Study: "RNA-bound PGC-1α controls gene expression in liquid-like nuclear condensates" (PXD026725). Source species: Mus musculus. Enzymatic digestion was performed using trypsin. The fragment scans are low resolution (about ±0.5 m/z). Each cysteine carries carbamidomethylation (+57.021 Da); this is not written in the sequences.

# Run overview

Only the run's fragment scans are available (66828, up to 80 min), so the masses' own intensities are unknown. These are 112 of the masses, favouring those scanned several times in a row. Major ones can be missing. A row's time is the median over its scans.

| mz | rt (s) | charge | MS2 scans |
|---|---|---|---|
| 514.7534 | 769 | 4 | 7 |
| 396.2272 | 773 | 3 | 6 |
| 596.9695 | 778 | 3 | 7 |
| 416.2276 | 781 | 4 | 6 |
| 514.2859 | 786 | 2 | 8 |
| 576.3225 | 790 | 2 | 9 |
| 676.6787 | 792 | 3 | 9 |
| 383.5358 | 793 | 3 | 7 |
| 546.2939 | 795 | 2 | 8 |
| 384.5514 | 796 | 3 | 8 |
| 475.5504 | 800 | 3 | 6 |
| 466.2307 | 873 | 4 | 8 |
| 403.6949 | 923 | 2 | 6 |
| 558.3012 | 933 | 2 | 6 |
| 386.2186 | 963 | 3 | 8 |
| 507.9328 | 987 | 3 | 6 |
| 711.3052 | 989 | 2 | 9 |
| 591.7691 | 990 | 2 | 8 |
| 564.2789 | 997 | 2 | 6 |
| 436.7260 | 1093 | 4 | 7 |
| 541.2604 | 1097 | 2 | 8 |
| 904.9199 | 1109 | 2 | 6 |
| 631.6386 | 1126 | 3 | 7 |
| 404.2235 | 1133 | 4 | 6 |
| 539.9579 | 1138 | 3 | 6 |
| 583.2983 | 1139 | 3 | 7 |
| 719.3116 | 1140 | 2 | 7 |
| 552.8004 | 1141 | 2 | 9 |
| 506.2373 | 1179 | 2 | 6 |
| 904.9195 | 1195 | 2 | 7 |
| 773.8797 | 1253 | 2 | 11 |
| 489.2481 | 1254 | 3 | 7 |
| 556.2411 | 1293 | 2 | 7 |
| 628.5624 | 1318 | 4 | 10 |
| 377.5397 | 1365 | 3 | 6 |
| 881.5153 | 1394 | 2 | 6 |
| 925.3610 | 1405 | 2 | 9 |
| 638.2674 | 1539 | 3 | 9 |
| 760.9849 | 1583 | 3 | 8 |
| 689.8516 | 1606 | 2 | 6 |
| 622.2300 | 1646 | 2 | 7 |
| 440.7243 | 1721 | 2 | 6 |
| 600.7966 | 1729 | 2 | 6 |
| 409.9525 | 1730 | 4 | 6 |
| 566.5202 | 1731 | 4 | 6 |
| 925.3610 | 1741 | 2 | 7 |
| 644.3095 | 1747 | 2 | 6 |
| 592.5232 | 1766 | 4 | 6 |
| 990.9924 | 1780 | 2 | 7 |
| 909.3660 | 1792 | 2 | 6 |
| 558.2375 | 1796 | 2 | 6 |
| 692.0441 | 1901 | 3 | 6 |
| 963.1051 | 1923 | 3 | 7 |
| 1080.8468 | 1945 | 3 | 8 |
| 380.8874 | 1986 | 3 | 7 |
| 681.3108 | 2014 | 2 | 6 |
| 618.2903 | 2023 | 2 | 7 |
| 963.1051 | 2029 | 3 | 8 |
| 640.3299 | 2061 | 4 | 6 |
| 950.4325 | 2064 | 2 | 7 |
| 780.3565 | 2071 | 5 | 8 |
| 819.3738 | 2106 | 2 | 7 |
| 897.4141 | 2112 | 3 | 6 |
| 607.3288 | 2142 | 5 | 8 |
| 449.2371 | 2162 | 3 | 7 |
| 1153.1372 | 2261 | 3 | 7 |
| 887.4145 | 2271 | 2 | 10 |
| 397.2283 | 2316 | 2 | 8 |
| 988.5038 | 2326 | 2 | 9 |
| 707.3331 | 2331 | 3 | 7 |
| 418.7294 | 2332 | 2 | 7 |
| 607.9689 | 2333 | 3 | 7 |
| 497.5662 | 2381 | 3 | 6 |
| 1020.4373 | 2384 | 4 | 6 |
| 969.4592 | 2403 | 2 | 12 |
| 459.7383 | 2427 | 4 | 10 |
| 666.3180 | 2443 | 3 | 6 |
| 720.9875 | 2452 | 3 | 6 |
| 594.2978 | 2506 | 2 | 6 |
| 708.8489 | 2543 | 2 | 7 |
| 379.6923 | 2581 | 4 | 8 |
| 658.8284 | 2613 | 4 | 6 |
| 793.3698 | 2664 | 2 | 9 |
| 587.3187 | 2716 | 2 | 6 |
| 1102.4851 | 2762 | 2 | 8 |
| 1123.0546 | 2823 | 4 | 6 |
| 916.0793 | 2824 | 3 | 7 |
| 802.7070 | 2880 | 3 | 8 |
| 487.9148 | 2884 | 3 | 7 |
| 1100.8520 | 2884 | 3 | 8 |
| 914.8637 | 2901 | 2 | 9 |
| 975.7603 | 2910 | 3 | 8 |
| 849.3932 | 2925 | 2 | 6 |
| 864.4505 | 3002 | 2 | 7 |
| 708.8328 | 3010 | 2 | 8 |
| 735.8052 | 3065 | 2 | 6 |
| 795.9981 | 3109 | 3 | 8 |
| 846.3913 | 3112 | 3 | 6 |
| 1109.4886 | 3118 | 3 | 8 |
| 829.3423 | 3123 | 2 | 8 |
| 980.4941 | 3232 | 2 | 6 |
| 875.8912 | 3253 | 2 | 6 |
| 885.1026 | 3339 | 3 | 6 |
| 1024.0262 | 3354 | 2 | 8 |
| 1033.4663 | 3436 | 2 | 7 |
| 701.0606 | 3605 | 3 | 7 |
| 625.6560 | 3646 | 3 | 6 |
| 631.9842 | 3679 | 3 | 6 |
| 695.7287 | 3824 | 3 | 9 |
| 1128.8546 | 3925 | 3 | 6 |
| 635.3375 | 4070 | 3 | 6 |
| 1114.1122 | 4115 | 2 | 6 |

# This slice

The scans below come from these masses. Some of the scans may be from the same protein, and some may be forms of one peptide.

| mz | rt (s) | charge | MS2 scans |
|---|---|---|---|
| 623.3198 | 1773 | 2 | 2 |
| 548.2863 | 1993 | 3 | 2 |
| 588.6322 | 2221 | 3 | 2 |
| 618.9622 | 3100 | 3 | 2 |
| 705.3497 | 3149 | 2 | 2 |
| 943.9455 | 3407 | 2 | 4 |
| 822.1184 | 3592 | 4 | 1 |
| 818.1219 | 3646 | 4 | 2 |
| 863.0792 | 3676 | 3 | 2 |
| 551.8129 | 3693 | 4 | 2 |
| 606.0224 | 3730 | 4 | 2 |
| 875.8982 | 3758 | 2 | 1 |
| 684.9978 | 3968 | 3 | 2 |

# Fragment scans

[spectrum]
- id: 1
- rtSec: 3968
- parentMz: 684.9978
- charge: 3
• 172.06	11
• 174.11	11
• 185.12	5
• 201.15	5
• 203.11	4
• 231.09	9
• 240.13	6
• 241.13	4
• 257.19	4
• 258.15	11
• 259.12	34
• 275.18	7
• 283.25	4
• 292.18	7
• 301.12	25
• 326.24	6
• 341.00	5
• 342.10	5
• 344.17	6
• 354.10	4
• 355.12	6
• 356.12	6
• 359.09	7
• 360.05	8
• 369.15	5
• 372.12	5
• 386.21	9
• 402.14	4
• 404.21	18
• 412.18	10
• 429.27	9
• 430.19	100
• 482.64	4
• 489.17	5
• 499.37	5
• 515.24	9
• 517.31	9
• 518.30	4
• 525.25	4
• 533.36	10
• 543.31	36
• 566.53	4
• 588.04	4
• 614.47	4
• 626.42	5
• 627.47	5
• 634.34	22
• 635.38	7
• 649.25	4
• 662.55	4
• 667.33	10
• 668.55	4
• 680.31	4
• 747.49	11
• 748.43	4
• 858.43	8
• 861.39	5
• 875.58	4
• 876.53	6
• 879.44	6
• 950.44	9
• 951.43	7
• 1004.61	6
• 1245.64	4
Peak identities:
275.18: y2+ +QK
404.21: y3+ +E
533.36: y4+ +E
634.34: y5+ +T
747.49: y6+ +L
875.58: y7+ +Q
1004.61: y8+ +E
588.04: y10++ +AV
1245.64: y11+ +A
174.11: b1+ +[+42.0106]-M
517.31: b4+ +DDI
259.12: b4++
680.31: b5+ +Y
879.44: b7+ +KA
950.44: b8+ +A
525.25: b9++ +V
257.19: y2-H2O+
258.15: y2-NH3+
515.24: y4-H2O+
858.43: y7-NH3+
543.31: y9-H2O++
861.39: b7-H2O+
386.21: y3-H2O+ or b3-H2O+
635.38: y5+ iso1
748.43: y6+ iso1
Rank 1: [+42.0106]-MDDIYKAAVEQLTEEQK
Estimated confidence: 0.99
Protein: Troponin C, slow skeletal and cardiac muscles (Tnnc1, P19123)

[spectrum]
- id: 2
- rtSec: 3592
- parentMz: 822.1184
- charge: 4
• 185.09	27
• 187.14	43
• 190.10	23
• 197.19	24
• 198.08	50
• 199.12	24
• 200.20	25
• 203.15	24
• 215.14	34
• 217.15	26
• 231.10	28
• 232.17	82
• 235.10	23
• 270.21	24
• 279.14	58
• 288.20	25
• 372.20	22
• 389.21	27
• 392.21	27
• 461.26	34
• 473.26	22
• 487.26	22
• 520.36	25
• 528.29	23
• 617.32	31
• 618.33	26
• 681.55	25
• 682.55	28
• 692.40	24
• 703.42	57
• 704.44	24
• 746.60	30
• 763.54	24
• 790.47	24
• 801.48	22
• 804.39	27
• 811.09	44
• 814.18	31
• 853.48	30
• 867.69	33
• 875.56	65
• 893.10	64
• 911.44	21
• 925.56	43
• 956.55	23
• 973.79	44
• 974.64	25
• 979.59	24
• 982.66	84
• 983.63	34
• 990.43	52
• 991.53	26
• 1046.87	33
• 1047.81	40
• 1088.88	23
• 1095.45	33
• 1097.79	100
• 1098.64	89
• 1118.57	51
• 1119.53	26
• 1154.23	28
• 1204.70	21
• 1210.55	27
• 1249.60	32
Peak identities:
232.17: y2+ +GR
461.26: y4+ +ND
231.10: y4++
288.20: y5++ +N
703.42: y6+ +K
875.56: y8+ +GD
990.43: y9+ +D
1118.57: y10+ +K
1249.60: y11+ +M
746.60: y13++ +EL
811.09: y14++ +E
867.69: y15++ +I
617.32: y16+++ +D
982.66: y17++ +D
1097.79: y19++ +TE
1154.23: y20++ +I
1204.70: y21++ +T
279.14: b2+ +M[+15.9949]M
392.21: b3+ +L
520.36: b4+ +Q
692.40: b6+ +AT
979.59: b9+ +GET
801.48: y7-NH3+
1046.87: y18++ or y28+++
704.44: y6+ iso1
991.53: y9+ iso1
1119.53: y10+ iso1
Rank 1: M[+15.9949]MLQATGETITEDDIEELMKDGDKNNDGR
Estimated confidence: 0.60
Next best: MM[+15.9949]LQATGETITEDDIEELMKDGDKNNDGR (0.40)
Protein: Troponin C, slow skeletal and cardiac muscles (Tnnc1, P19123)

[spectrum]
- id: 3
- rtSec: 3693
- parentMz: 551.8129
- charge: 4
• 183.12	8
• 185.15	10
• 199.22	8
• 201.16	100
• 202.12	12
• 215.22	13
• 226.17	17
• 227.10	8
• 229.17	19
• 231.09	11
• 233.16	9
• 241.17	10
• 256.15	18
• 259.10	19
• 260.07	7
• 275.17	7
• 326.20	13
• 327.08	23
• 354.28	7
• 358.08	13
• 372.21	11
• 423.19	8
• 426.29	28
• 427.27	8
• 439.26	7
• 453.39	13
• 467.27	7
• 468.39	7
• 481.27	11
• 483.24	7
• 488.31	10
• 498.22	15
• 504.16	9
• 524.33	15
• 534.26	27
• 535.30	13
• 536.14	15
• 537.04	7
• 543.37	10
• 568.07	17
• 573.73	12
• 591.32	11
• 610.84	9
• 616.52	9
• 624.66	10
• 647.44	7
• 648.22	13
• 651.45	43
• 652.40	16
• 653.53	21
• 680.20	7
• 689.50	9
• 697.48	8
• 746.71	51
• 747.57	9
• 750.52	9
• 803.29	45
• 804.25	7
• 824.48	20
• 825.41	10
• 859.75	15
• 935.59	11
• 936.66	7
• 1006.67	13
Peak identities:
426.29: y4+
651.45: y6+ +PK
326.20: y6++
750.52: y7+ +V
935.59: y9+ +GK
468.39: y9++
1006.67: y10+ +A
504.16: y10++
568.07: y11++ +K
624.66: y12++ +L
746.71: y14++ +DE
803.29: y15++ +I
859.75: y16++ +I
573.73: y16+++
229.17: b2+ +DI
201.16: a2+
427.27: y4+ iso1
652.40: y6+ iso1
936.66: y9+ iso1
Rank 1: DIEEIIDELKAGKVPKPGPR
Estimated confidence: 0.99
Protein: NADH dehydrogenase [ubiquinone] flavoprotein 2, mitochondrial (Ndufv2, Q9D6J6)

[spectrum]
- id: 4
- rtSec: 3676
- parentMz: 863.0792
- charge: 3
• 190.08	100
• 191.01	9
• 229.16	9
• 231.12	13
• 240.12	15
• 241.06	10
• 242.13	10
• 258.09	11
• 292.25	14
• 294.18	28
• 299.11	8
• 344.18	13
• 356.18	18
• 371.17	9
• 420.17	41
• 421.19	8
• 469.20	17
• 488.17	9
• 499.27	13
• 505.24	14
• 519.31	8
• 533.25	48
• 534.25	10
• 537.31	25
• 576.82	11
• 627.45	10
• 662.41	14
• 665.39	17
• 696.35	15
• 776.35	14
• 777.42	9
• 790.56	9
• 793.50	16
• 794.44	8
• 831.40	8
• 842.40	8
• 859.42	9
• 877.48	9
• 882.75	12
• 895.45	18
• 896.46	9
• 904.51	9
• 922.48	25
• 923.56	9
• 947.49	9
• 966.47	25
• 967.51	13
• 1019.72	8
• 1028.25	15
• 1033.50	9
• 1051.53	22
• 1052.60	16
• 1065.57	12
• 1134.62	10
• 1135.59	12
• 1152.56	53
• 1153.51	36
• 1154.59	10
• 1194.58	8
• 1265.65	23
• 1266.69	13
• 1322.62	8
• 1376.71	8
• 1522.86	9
Peak identities:
294.18: y2+ +FK
537.31: y4+ +NE
665.39: y5+ +K
793.50: y6+ +Q
922.48: y7+ +E
1051.53: y8+ +E
1152.56: y9+ +T
576.82: y9++
1265.65: y10+ +L
1522.86: y12+ +EQ
882.75: y15++ +AAV
1028.25: y17++ +YK
190.08: b1+ +[+42.0106]-M[+15.9949]
420.17: b3+ +DD
533.25: b4+ +I
696.35: b5+ +Y
895.45: b7+ +KA
966.47: b8+ +A
1065.57: b9+ +V
1194.58: b10+ +E
1322.62: b11+ +Q
519.31: y4-H2O+
904.51: y7-H2O+
1033.50: y8-H2O+
1134.62: y9-H2O+
1135.59: y9-NH3+
1376.71: y11-NH3+
877.48: b7-H2O+
505.24: a4+
421.19: b3+ iso1
534.25: b4+ iso1
794.44: y6+ iso1
896.46: b7+ iso1
923.56: y7+ iso1
967.51: b8+ iso1
1052.60: y8+ iso1
1153.51: y9+ iso1
1266.69: y10+ iso1
Rank 1: [+42.0106]-M[+15.9949]DDIYKAAVEQLTEEQKNEFK
Estimated confidence: 0.99
Protein: Troponin C, slow skeletal and cardiac muscles (Tnnc1, P19123)

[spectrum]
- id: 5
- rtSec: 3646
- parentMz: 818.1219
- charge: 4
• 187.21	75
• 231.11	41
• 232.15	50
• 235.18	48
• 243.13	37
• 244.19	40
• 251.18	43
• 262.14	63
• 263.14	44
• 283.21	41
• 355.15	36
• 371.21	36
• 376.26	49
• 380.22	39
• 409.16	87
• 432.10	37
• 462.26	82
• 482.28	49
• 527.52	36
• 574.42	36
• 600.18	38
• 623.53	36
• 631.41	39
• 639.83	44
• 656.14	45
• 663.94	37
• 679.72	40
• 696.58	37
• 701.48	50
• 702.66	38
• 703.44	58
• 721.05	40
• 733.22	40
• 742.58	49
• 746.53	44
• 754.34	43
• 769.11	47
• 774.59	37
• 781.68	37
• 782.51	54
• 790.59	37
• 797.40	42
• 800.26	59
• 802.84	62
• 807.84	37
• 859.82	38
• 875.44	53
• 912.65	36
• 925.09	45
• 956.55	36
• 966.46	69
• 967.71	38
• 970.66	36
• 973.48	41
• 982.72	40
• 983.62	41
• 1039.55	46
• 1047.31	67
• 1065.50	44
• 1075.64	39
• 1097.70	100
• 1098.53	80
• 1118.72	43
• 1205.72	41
Peak identities:
232.15: y2+ +GR
703.44: y6+
875.44: y8+ +GD
925.09: y16++
982.72: y17++ +D
1097.70: y19++ +TE
376.26: b3+ +MML
769.11: b14++
235.18: a2+
1047.31: y18++ or y28+++
Rank 1: MMLQATGETITEDDIEELMKDGDKNNDGR
Estimated confidence: 0.90
Protein: Troponin C, slow skeletal and cardiac muscles (Tnnc1, P19123)

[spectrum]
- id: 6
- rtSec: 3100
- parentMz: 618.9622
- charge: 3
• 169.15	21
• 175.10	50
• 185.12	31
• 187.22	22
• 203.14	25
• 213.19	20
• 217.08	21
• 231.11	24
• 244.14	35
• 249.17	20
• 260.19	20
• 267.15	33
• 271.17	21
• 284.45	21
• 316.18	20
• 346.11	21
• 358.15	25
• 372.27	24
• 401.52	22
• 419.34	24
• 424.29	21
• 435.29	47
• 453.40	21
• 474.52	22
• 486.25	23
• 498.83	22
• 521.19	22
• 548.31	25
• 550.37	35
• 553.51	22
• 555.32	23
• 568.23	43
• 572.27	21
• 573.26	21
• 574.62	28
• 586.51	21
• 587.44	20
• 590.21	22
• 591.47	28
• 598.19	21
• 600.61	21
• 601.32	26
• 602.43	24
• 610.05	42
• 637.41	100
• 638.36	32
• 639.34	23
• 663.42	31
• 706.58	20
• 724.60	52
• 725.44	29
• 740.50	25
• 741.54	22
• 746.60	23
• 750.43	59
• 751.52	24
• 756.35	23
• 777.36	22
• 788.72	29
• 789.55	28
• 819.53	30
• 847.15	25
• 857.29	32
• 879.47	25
Peak identities:
175.10: y1+ +R
435.29: y3+ +LF
550.37: y4+ +D
637.41: y5+ +S
750.43: y6+ +L
879.47: y7+ +E
231.11: b2+ +DD
316.18: b6++
424.29: b8++ +SE
553.51: b10++ +EE
610.05: b11++ +L
638.36: y5+ iso1
751.52: y6+ iso1
Rank 1: DDSKGKSEEELSDLFR
Estimated confidence: 0.99
Protein: Troponin C, slow skeletal and cardiac muscles (Tnnc1, P19123)

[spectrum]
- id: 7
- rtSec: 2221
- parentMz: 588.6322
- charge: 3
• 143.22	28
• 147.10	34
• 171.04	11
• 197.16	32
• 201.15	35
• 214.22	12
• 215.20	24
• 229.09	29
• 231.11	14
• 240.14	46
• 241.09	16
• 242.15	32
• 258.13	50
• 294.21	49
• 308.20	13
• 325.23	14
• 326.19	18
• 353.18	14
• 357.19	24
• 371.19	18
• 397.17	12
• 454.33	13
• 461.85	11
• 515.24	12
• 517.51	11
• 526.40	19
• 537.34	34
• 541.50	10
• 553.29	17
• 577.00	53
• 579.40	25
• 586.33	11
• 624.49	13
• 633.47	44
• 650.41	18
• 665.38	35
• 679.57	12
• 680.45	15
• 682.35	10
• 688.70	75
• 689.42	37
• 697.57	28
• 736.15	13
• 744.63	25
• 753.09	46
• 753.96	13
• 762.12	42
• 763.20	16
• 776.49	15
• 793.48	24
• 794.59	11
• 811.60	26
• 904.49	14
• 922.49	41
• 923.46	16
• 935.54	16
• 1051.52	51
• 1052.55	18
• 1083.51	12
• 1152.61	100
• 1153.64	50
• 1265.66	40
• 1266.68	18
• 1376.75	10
Relative to scan 4, this peptide measures about 823.34 Da lighter. Shared peaks include scan 4's y4+, y5+, y6+, y7+, y8+, y9+, y9++ and y10+. Moved by the same mass: scan 4's b8+ to 143.22 (b2+ here), b9+ to 242.15 (b3+ here), b10+ to 371.19 (b4+ here).
Peak identities:
147.10: y1+ +K
294.21: y2+ +F
537.34: y4+ +NE
665.38: y5+ +K
793.48: y6+ +Q
397.17: y6++
922.49: y7+ +E
461.85: y7++
308.20: y7+++
1051.52: y8+ +E
526.40: y8++
1152.61: y9+ +T
577.00: y9++
1265.66: y10+ +L
633.47: y10++
697.57: y11++ +Q
762.12: y12++ +E
811.60: y13++ +V
143.22: b2+ +AA
242.15: b3+ +V
371.19: b4+ +E
357.19: b7++ +QLT
736.15: b13++
776.49: y6-NH3+
904.49: y7-H2O+
517.51: y8-H2O++
624.49: y10-H2O++
353.18: b4-H2O+
214.22: a3+
541.50: b10-H2O++ or y13+++
794.59: y6+ iso1
923.46: y7+ iso1
1052.55: y8+ iso1
1153.64: y9+ iso1
1266.68: y10+ iso1
Rank 1: AAVEQLTEEQKNEFK
Estimated confidence: 0.99
Protein: Troponin C, slow skeletal and cardiac muscles (Tnnc1, P19123)

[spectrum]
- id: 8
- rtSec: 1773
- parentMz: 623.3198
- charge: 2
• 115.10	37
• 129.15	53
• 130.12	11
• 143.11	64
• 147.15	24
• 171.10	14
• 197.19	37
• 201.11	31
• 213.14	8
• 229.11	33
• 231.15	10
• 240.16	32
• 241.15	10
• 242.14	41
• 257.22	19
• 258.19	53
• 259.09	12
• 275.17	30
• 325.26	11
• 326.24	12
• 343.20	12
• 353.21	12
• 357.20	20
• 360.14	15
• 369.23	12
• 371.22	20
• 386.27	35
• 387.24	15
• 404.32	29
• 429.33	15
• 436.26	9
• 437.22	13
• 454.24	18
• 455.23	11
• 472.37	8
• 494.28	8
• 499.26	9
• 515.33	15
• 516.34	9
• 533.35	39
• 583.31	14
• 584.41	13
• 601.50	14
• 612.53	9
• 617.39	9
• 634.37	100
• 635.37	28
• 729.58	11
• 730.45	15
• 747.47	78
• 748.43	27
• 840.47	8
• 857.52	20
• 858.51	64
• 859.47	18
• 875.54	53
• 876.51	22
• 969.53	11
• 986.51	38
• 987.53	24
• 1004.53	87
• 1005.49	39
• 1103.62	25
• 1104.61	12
Against scan 7, the neutral mass is about 518.25 Da lighter. Recurring here: scan 7's b2+, b3+, b4+ and y1+. Moved by the same mass: scan 7's y6+ to 275.17 (y2+ here), y7+ to 404.32 (y3+ here), y8+ to 533.35 (y4+ here), y9+ to 634.37 (y5+ here), y10+ to 747.47 (y6+ here).
Peak identities:
147.15: y1+ +K
275.17: y2+ +Q
404.32: y3+ +E
533.35: y4+ +E
634.37: y5+ +T
747.47: y6+ +L
875.54: y7+ +Q
1004.53: y8+ +E
1103.62: y9+ +V
143.11: b2+ +AA
242.14: b3+ +V
371.22: b4+ +E
499.26: b5+ +Q
612.53: b6+ +L
129.15: y1-H2O+
257.22: y2-H2O+
258.19: y2-NH3+
386.27: y3-H2O+
515.33: y4-H2O+
730.45: y6-NH3+
857.52: y7-H2O+
353.21: b4-H2O+
115.10: a2+
343.20: a4+
635.37: y5+ iso1
748.43: y6+ iso1
876.51: y7+ iso1
1005.49: y8+ iso1
1104.61: y9+ iso1
Rank 1: AAVEQLTEEQK
Estimated confidence: 0.99
Protein: Troponin C, slow skeletal and cardiac muscles (Tnnc1, P19123)

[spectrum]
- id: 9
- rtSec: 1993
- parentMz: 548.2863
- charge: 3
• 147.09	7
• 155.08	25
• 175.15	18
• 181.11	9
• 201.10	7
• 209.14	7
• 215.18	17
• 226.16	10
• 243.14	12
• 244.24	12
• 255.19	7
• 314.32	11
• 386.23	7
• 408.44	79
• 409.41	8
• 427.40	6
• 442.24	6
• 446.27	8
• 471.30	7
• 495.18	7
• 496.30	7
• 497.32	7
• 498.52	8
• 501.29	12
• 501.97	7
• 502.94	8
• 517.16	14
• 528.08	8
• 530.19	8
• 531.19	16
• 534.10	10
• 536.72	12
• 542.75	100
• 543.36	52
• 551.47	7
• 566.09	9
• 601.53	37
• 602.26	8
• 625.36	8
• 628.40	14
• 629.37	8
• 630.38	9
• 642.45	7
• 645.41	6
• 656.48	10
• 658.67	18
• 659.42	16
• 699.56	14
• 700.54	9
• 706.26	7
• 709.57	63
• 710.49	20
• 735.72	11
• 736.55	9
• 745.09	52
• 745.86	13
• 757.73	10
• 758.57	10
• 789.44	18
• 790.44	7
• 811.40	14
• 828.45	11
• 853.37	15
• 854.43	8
Peak identities: no assignments
Rank 1: no peptide assigned

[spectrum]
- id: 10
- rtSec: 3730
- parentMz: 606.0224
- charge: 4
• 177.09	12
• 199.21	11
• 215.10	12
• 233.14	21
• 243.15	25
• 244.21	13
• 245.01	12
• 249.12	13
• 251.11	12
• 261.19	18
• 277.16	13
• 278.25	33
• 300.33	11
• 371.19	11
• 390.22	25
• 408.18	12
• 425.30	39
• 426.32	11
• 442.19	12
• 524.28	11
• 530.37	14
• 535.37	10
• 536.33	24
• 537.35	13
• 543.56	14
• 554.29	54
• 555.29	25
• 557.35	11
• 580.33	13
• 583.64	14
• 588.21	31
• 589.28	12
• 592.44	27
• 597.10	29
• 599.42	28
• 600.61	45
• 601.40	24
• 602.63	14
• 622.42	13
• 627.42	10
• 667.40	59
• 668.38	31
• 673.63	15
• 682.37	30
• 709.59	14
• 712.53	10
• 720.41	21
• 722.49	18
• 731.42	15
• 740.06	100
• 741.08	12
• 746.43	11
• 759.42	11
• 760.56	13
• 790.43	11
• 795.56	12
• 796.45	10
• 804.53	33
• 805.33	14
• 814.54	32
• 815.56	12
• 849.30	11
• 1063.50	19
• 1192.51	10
Peak identities:
278.25: y2+ +MK
425.30: y3+ +F
554.29: y4+ +E
667.40: y5+ +L
814.54: y6+ +F
530.37: b5+
759.42: b7+ +ND
543.56: b10++ +GRI
600.61: b11++ +D
682.37: b12++ +Y
740.06: b13++ +D
804.53: b14++ +E
261.19: y2-NH3+
795.56: b14-H2O++
1063.50: b18-H2O++
536.33: y4-H2O+ or y12+++
426.32: y3+ iso1
555.29: y4+ iso1
668.38: y5+ iso1
815.56: y6+ iso1
Rank 1: DGDKNNDGRIDYDEFLEFMK
Estimated confidence: 0.99
Protein: Troponin C, slow skeletal and cardiac muscles (Tnnc1, P19123)

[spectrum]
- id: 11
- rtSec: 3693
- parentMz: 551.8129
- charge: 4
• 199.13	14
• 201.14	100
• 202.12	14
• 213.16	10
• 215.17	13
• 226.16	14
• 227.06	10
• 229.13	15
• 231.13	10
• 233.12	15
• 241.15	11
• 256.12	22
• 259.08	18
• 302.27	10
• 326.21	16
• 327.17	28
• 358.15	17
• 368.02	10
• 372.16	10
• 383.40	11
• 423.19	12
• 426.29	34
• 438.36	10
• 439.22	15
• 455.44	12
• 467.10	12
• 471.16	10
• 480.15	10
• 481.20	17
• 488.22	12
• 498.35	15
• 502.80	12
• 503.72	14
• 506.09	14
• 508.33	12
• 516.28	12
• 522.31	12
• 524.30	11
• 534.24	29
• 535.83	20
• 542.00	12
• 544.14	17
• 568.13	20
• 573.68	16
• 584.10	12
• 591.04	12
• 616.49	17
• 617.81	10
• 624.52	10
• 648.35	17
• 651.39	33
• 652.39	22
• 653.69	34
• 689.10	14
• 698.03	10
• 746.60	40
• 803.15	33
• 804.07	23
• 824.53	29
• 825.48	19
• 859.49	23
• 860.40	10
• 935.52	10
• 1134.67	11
Same precursor as scan 3 and at about the same time. Recurring here: scan 3's y6+, y9+, y10++, y11++, y12++, y14++, y15++ and y16++.
Peak identities:
426.29: y4+
651.39: y6+ +PK
935.52: y9+ +GKV
503.72: y10++ +A
1134.67: y11+ +K
568.13: y11++
624.52: y12++ +L
689.10: y13++ +E
746.60: y14++ +D
803.15: y15++ +I
859.49: y16++ +I
229.13: b2+ +DI
358.15: b3+ +E
201.14: a2+
535.83: y15+++ or b9++
Rank 1: DIEEIIDELKAGKVPKPGPR
Estimated confidence: 0.99
Protein: NADH dehydrogenase [ubiquinone] flavoprotein 2, mitochondrial (Ndufv2, Q9D6J6)

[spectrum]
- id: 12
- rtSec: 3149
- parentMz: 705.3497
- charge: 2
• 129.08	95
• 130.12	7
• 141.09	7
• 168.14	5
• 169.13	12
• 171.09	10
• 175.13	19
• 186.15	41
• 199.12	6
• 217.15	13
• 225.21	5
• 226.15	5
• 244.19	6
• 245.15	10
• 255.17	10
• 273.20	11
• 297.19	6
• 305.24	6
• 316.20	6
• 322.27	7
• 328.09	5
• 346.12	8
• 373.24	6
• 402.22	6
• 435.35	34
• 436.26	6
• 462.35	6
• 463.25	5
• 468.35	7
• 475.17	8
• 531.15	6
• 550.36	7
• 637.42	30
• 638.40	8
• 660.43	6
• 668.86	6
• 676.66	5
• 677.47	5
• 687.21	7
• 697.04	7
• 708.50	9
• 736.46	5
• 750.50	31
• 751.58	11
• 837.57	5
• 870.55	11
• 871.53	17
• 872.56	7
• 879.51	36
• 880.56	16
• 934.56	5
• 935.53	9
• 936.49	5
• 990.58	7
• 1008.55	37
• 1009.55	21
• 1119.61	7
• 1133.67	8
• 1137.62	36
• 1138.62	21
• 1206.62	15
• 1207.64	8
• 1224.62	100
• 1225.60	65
Compared with scan 6, the neutral mass is about 445.18 Da lighter. Shared peaks include scan 6's y1+, y3+, y4+, y5+, y6+ and y7+.
Peak identities:
175.13: y1+ +R
322.27: y2+ +F
435.35: y3+ +L
550.36: y4+ +D
637.42: y5+ +S
750.50: y6+ +L
879.51: y7+ +E
1008.55: y8+ +E
1137.62: y9+ +E
1224.62: y10+ +S
186.15: b2+ +GK
273.20: b3+ +S
402.22: b4+ +E
531.15: b5+ +E
660.43: b6+ +E
305.24: y2-NH3+
990.58: y8-H2O+
1119.61: y9-H2O+
1206.62: y10-H2O+
168.14: b2-H2O+
169.13: b2-NH3+
255.17: b3-H2O+
245.15: a3+
436.26: y3+ iso1
638.40: y5+ iso1
751.58: y6+ iso1
880.56: y7+ iso1
1009.55: y8+ iso1
1138.62: y9+ iso1
1225.60: y10+ iso1
Rank 1: GKSEEELSDLFR
Estimated confidence: 0.99
Protein: Troponin C, slow skeletal and cardiac muscles (Tnnc1, P19123)

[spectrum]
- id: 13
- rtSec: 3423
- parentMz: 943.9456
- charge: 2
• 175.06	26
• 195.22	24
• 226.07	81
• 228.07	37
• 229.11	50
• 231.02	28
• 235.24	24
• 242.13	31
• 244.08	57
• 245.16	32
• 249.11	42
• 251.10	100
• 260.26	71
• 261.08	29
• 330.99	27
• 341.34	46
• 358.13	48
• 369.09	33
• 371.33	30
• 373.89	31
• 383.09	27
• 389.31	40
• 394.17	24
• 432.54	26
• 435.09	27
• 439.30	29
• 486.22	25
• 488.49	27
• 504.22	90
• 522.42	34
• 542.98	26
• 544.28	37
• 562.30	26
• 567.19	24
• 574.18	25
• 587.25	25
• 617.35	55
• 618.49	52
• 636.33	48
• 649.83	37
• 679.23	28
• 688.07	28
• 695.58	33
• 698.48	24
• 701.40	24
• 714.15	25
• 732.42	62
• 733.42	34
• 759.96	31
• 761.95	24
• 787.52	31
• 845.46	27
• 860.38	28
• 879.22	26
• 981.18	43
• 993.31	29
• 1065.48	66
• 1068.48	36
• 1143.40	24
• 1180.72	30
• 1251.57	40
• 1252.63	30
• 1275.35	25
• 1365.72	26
Peak identities:
260.26: y2+ +LK
389.31: y3+ +E
504.22: y4+ +D
617.35: y5+ +L
732.42: y6+ +D
845.46: y7+ +I
1065.48: y9+ +GY
1180.72: y10+ +D
1251.57: y11+ +A
1365.72: y12+ +N
394.17: b3+ +MFD
522.42: b4+ +K
636.33: b5+ +N
242.13: y2-H2O+
371.33: y3-H2O+
486.22: y4-H2O+
251.10: a2+
733.42: y6+ iso1
1252.63: y11+ iso1
Rank 1: MFDKNADGYIDLDELK
Estimated confidence: 0.99
Protein: Troponin C, slow skeletal and cardiac muscles (Tnnc1, P19123)

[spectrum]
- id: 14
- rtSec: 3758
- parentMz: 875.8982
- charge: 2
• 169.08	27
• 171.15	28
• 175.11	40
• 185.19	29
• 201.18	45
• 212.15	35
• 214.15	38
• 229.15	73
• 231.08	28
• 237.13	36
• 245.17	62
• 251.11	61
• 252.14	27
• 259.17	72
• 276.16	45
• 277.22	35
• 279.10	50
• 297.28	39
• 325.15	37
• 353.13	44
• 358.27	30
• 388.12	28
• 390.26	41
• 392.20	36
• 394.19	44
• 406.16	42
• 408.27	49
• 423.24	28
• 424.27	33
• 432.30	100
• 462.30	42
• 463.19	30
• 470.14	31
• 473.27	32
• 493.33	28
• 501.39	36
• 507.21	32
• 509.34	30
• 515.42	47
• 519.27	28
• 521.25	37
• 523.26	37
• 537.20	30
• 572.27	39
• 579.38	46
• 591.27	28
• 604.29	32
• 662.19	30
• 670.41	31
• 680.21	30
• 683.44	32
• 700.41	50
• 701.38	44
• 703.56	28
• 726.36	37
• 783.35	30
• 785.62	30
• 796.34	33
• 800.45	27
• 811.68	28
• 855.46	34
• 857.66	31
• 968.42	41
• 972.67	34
Peak identities:
432.30: y4+
579.38: y5+ +M[+15.9949]
726.36: y6+ +F
855.46: y7+ +E
968.42: y8+ +L
229.15: b2+ +ID
392.20: b3+ +Y
507.21: b4+ +D
783.35: b6+ +EF
201.18: a2+
Rank 1: IDYDEFLEFM[+15.9949]KGVE
Estimated confidence: 0.99
Protein: Troponin C, slow skeletal and cardiac muscles (Tnnc1, P19123)

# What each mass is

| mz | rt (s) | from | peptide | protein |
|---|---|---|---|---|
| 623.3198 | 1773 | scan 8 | AAVEQLTEEQK | Tnnc1 |
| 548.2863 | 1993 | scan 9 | unknown | - |
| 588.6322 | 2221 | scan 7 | AAVEQLTEEQKNEFK | Tnnc1 |
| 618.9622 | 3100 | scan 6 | DDSKGKSEEELSDLFR | Tnnc1 |
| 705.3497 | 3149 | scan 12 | GKSEEELSDLFR | Tnnc1 |
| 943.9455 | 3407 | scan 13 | MFDKNADGYIDLDELK | Tnnc1 |
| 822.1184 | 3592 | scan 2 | M[+15.9949]MLQATGETITEDDIEELMKDGDKNNDGR (site uncertain) | Tnnc1 |
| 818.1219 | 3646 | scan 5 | MMLQATGETITEDDIEELMKDGDKNNDGR | Tnnc1 |
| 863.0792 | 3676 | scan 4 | [+42.0106]-M[+15.9949]DDIYKAAVEQLTEEQKNEFK | Tnnc1 |
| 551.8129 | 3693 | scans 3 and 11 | DIEEIIDELKAGKVPKPGPR | Ndufv2 |
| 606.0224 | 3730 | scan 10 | DGDKNNDGRIDYDEFLEFMK | Tnnc1 |
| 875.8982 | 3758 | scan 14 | IDYDEFLEFM[+15.9949]KGVE | Tnnc1 |
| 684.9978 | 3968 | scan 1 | [+42.0106]-MDDIYKAAVEQLTEEQK | Tnnc1 |

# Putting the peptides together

- Scans 1, 2, 4, 5, 6, 7, 8, 10, 12, 13 and 14: 10 peptides of Troponin C, slow skeletal and cardiac muscles (Tnnc1, P19123). These scans cover residues 1-21 and 87-161 of its 161 residues.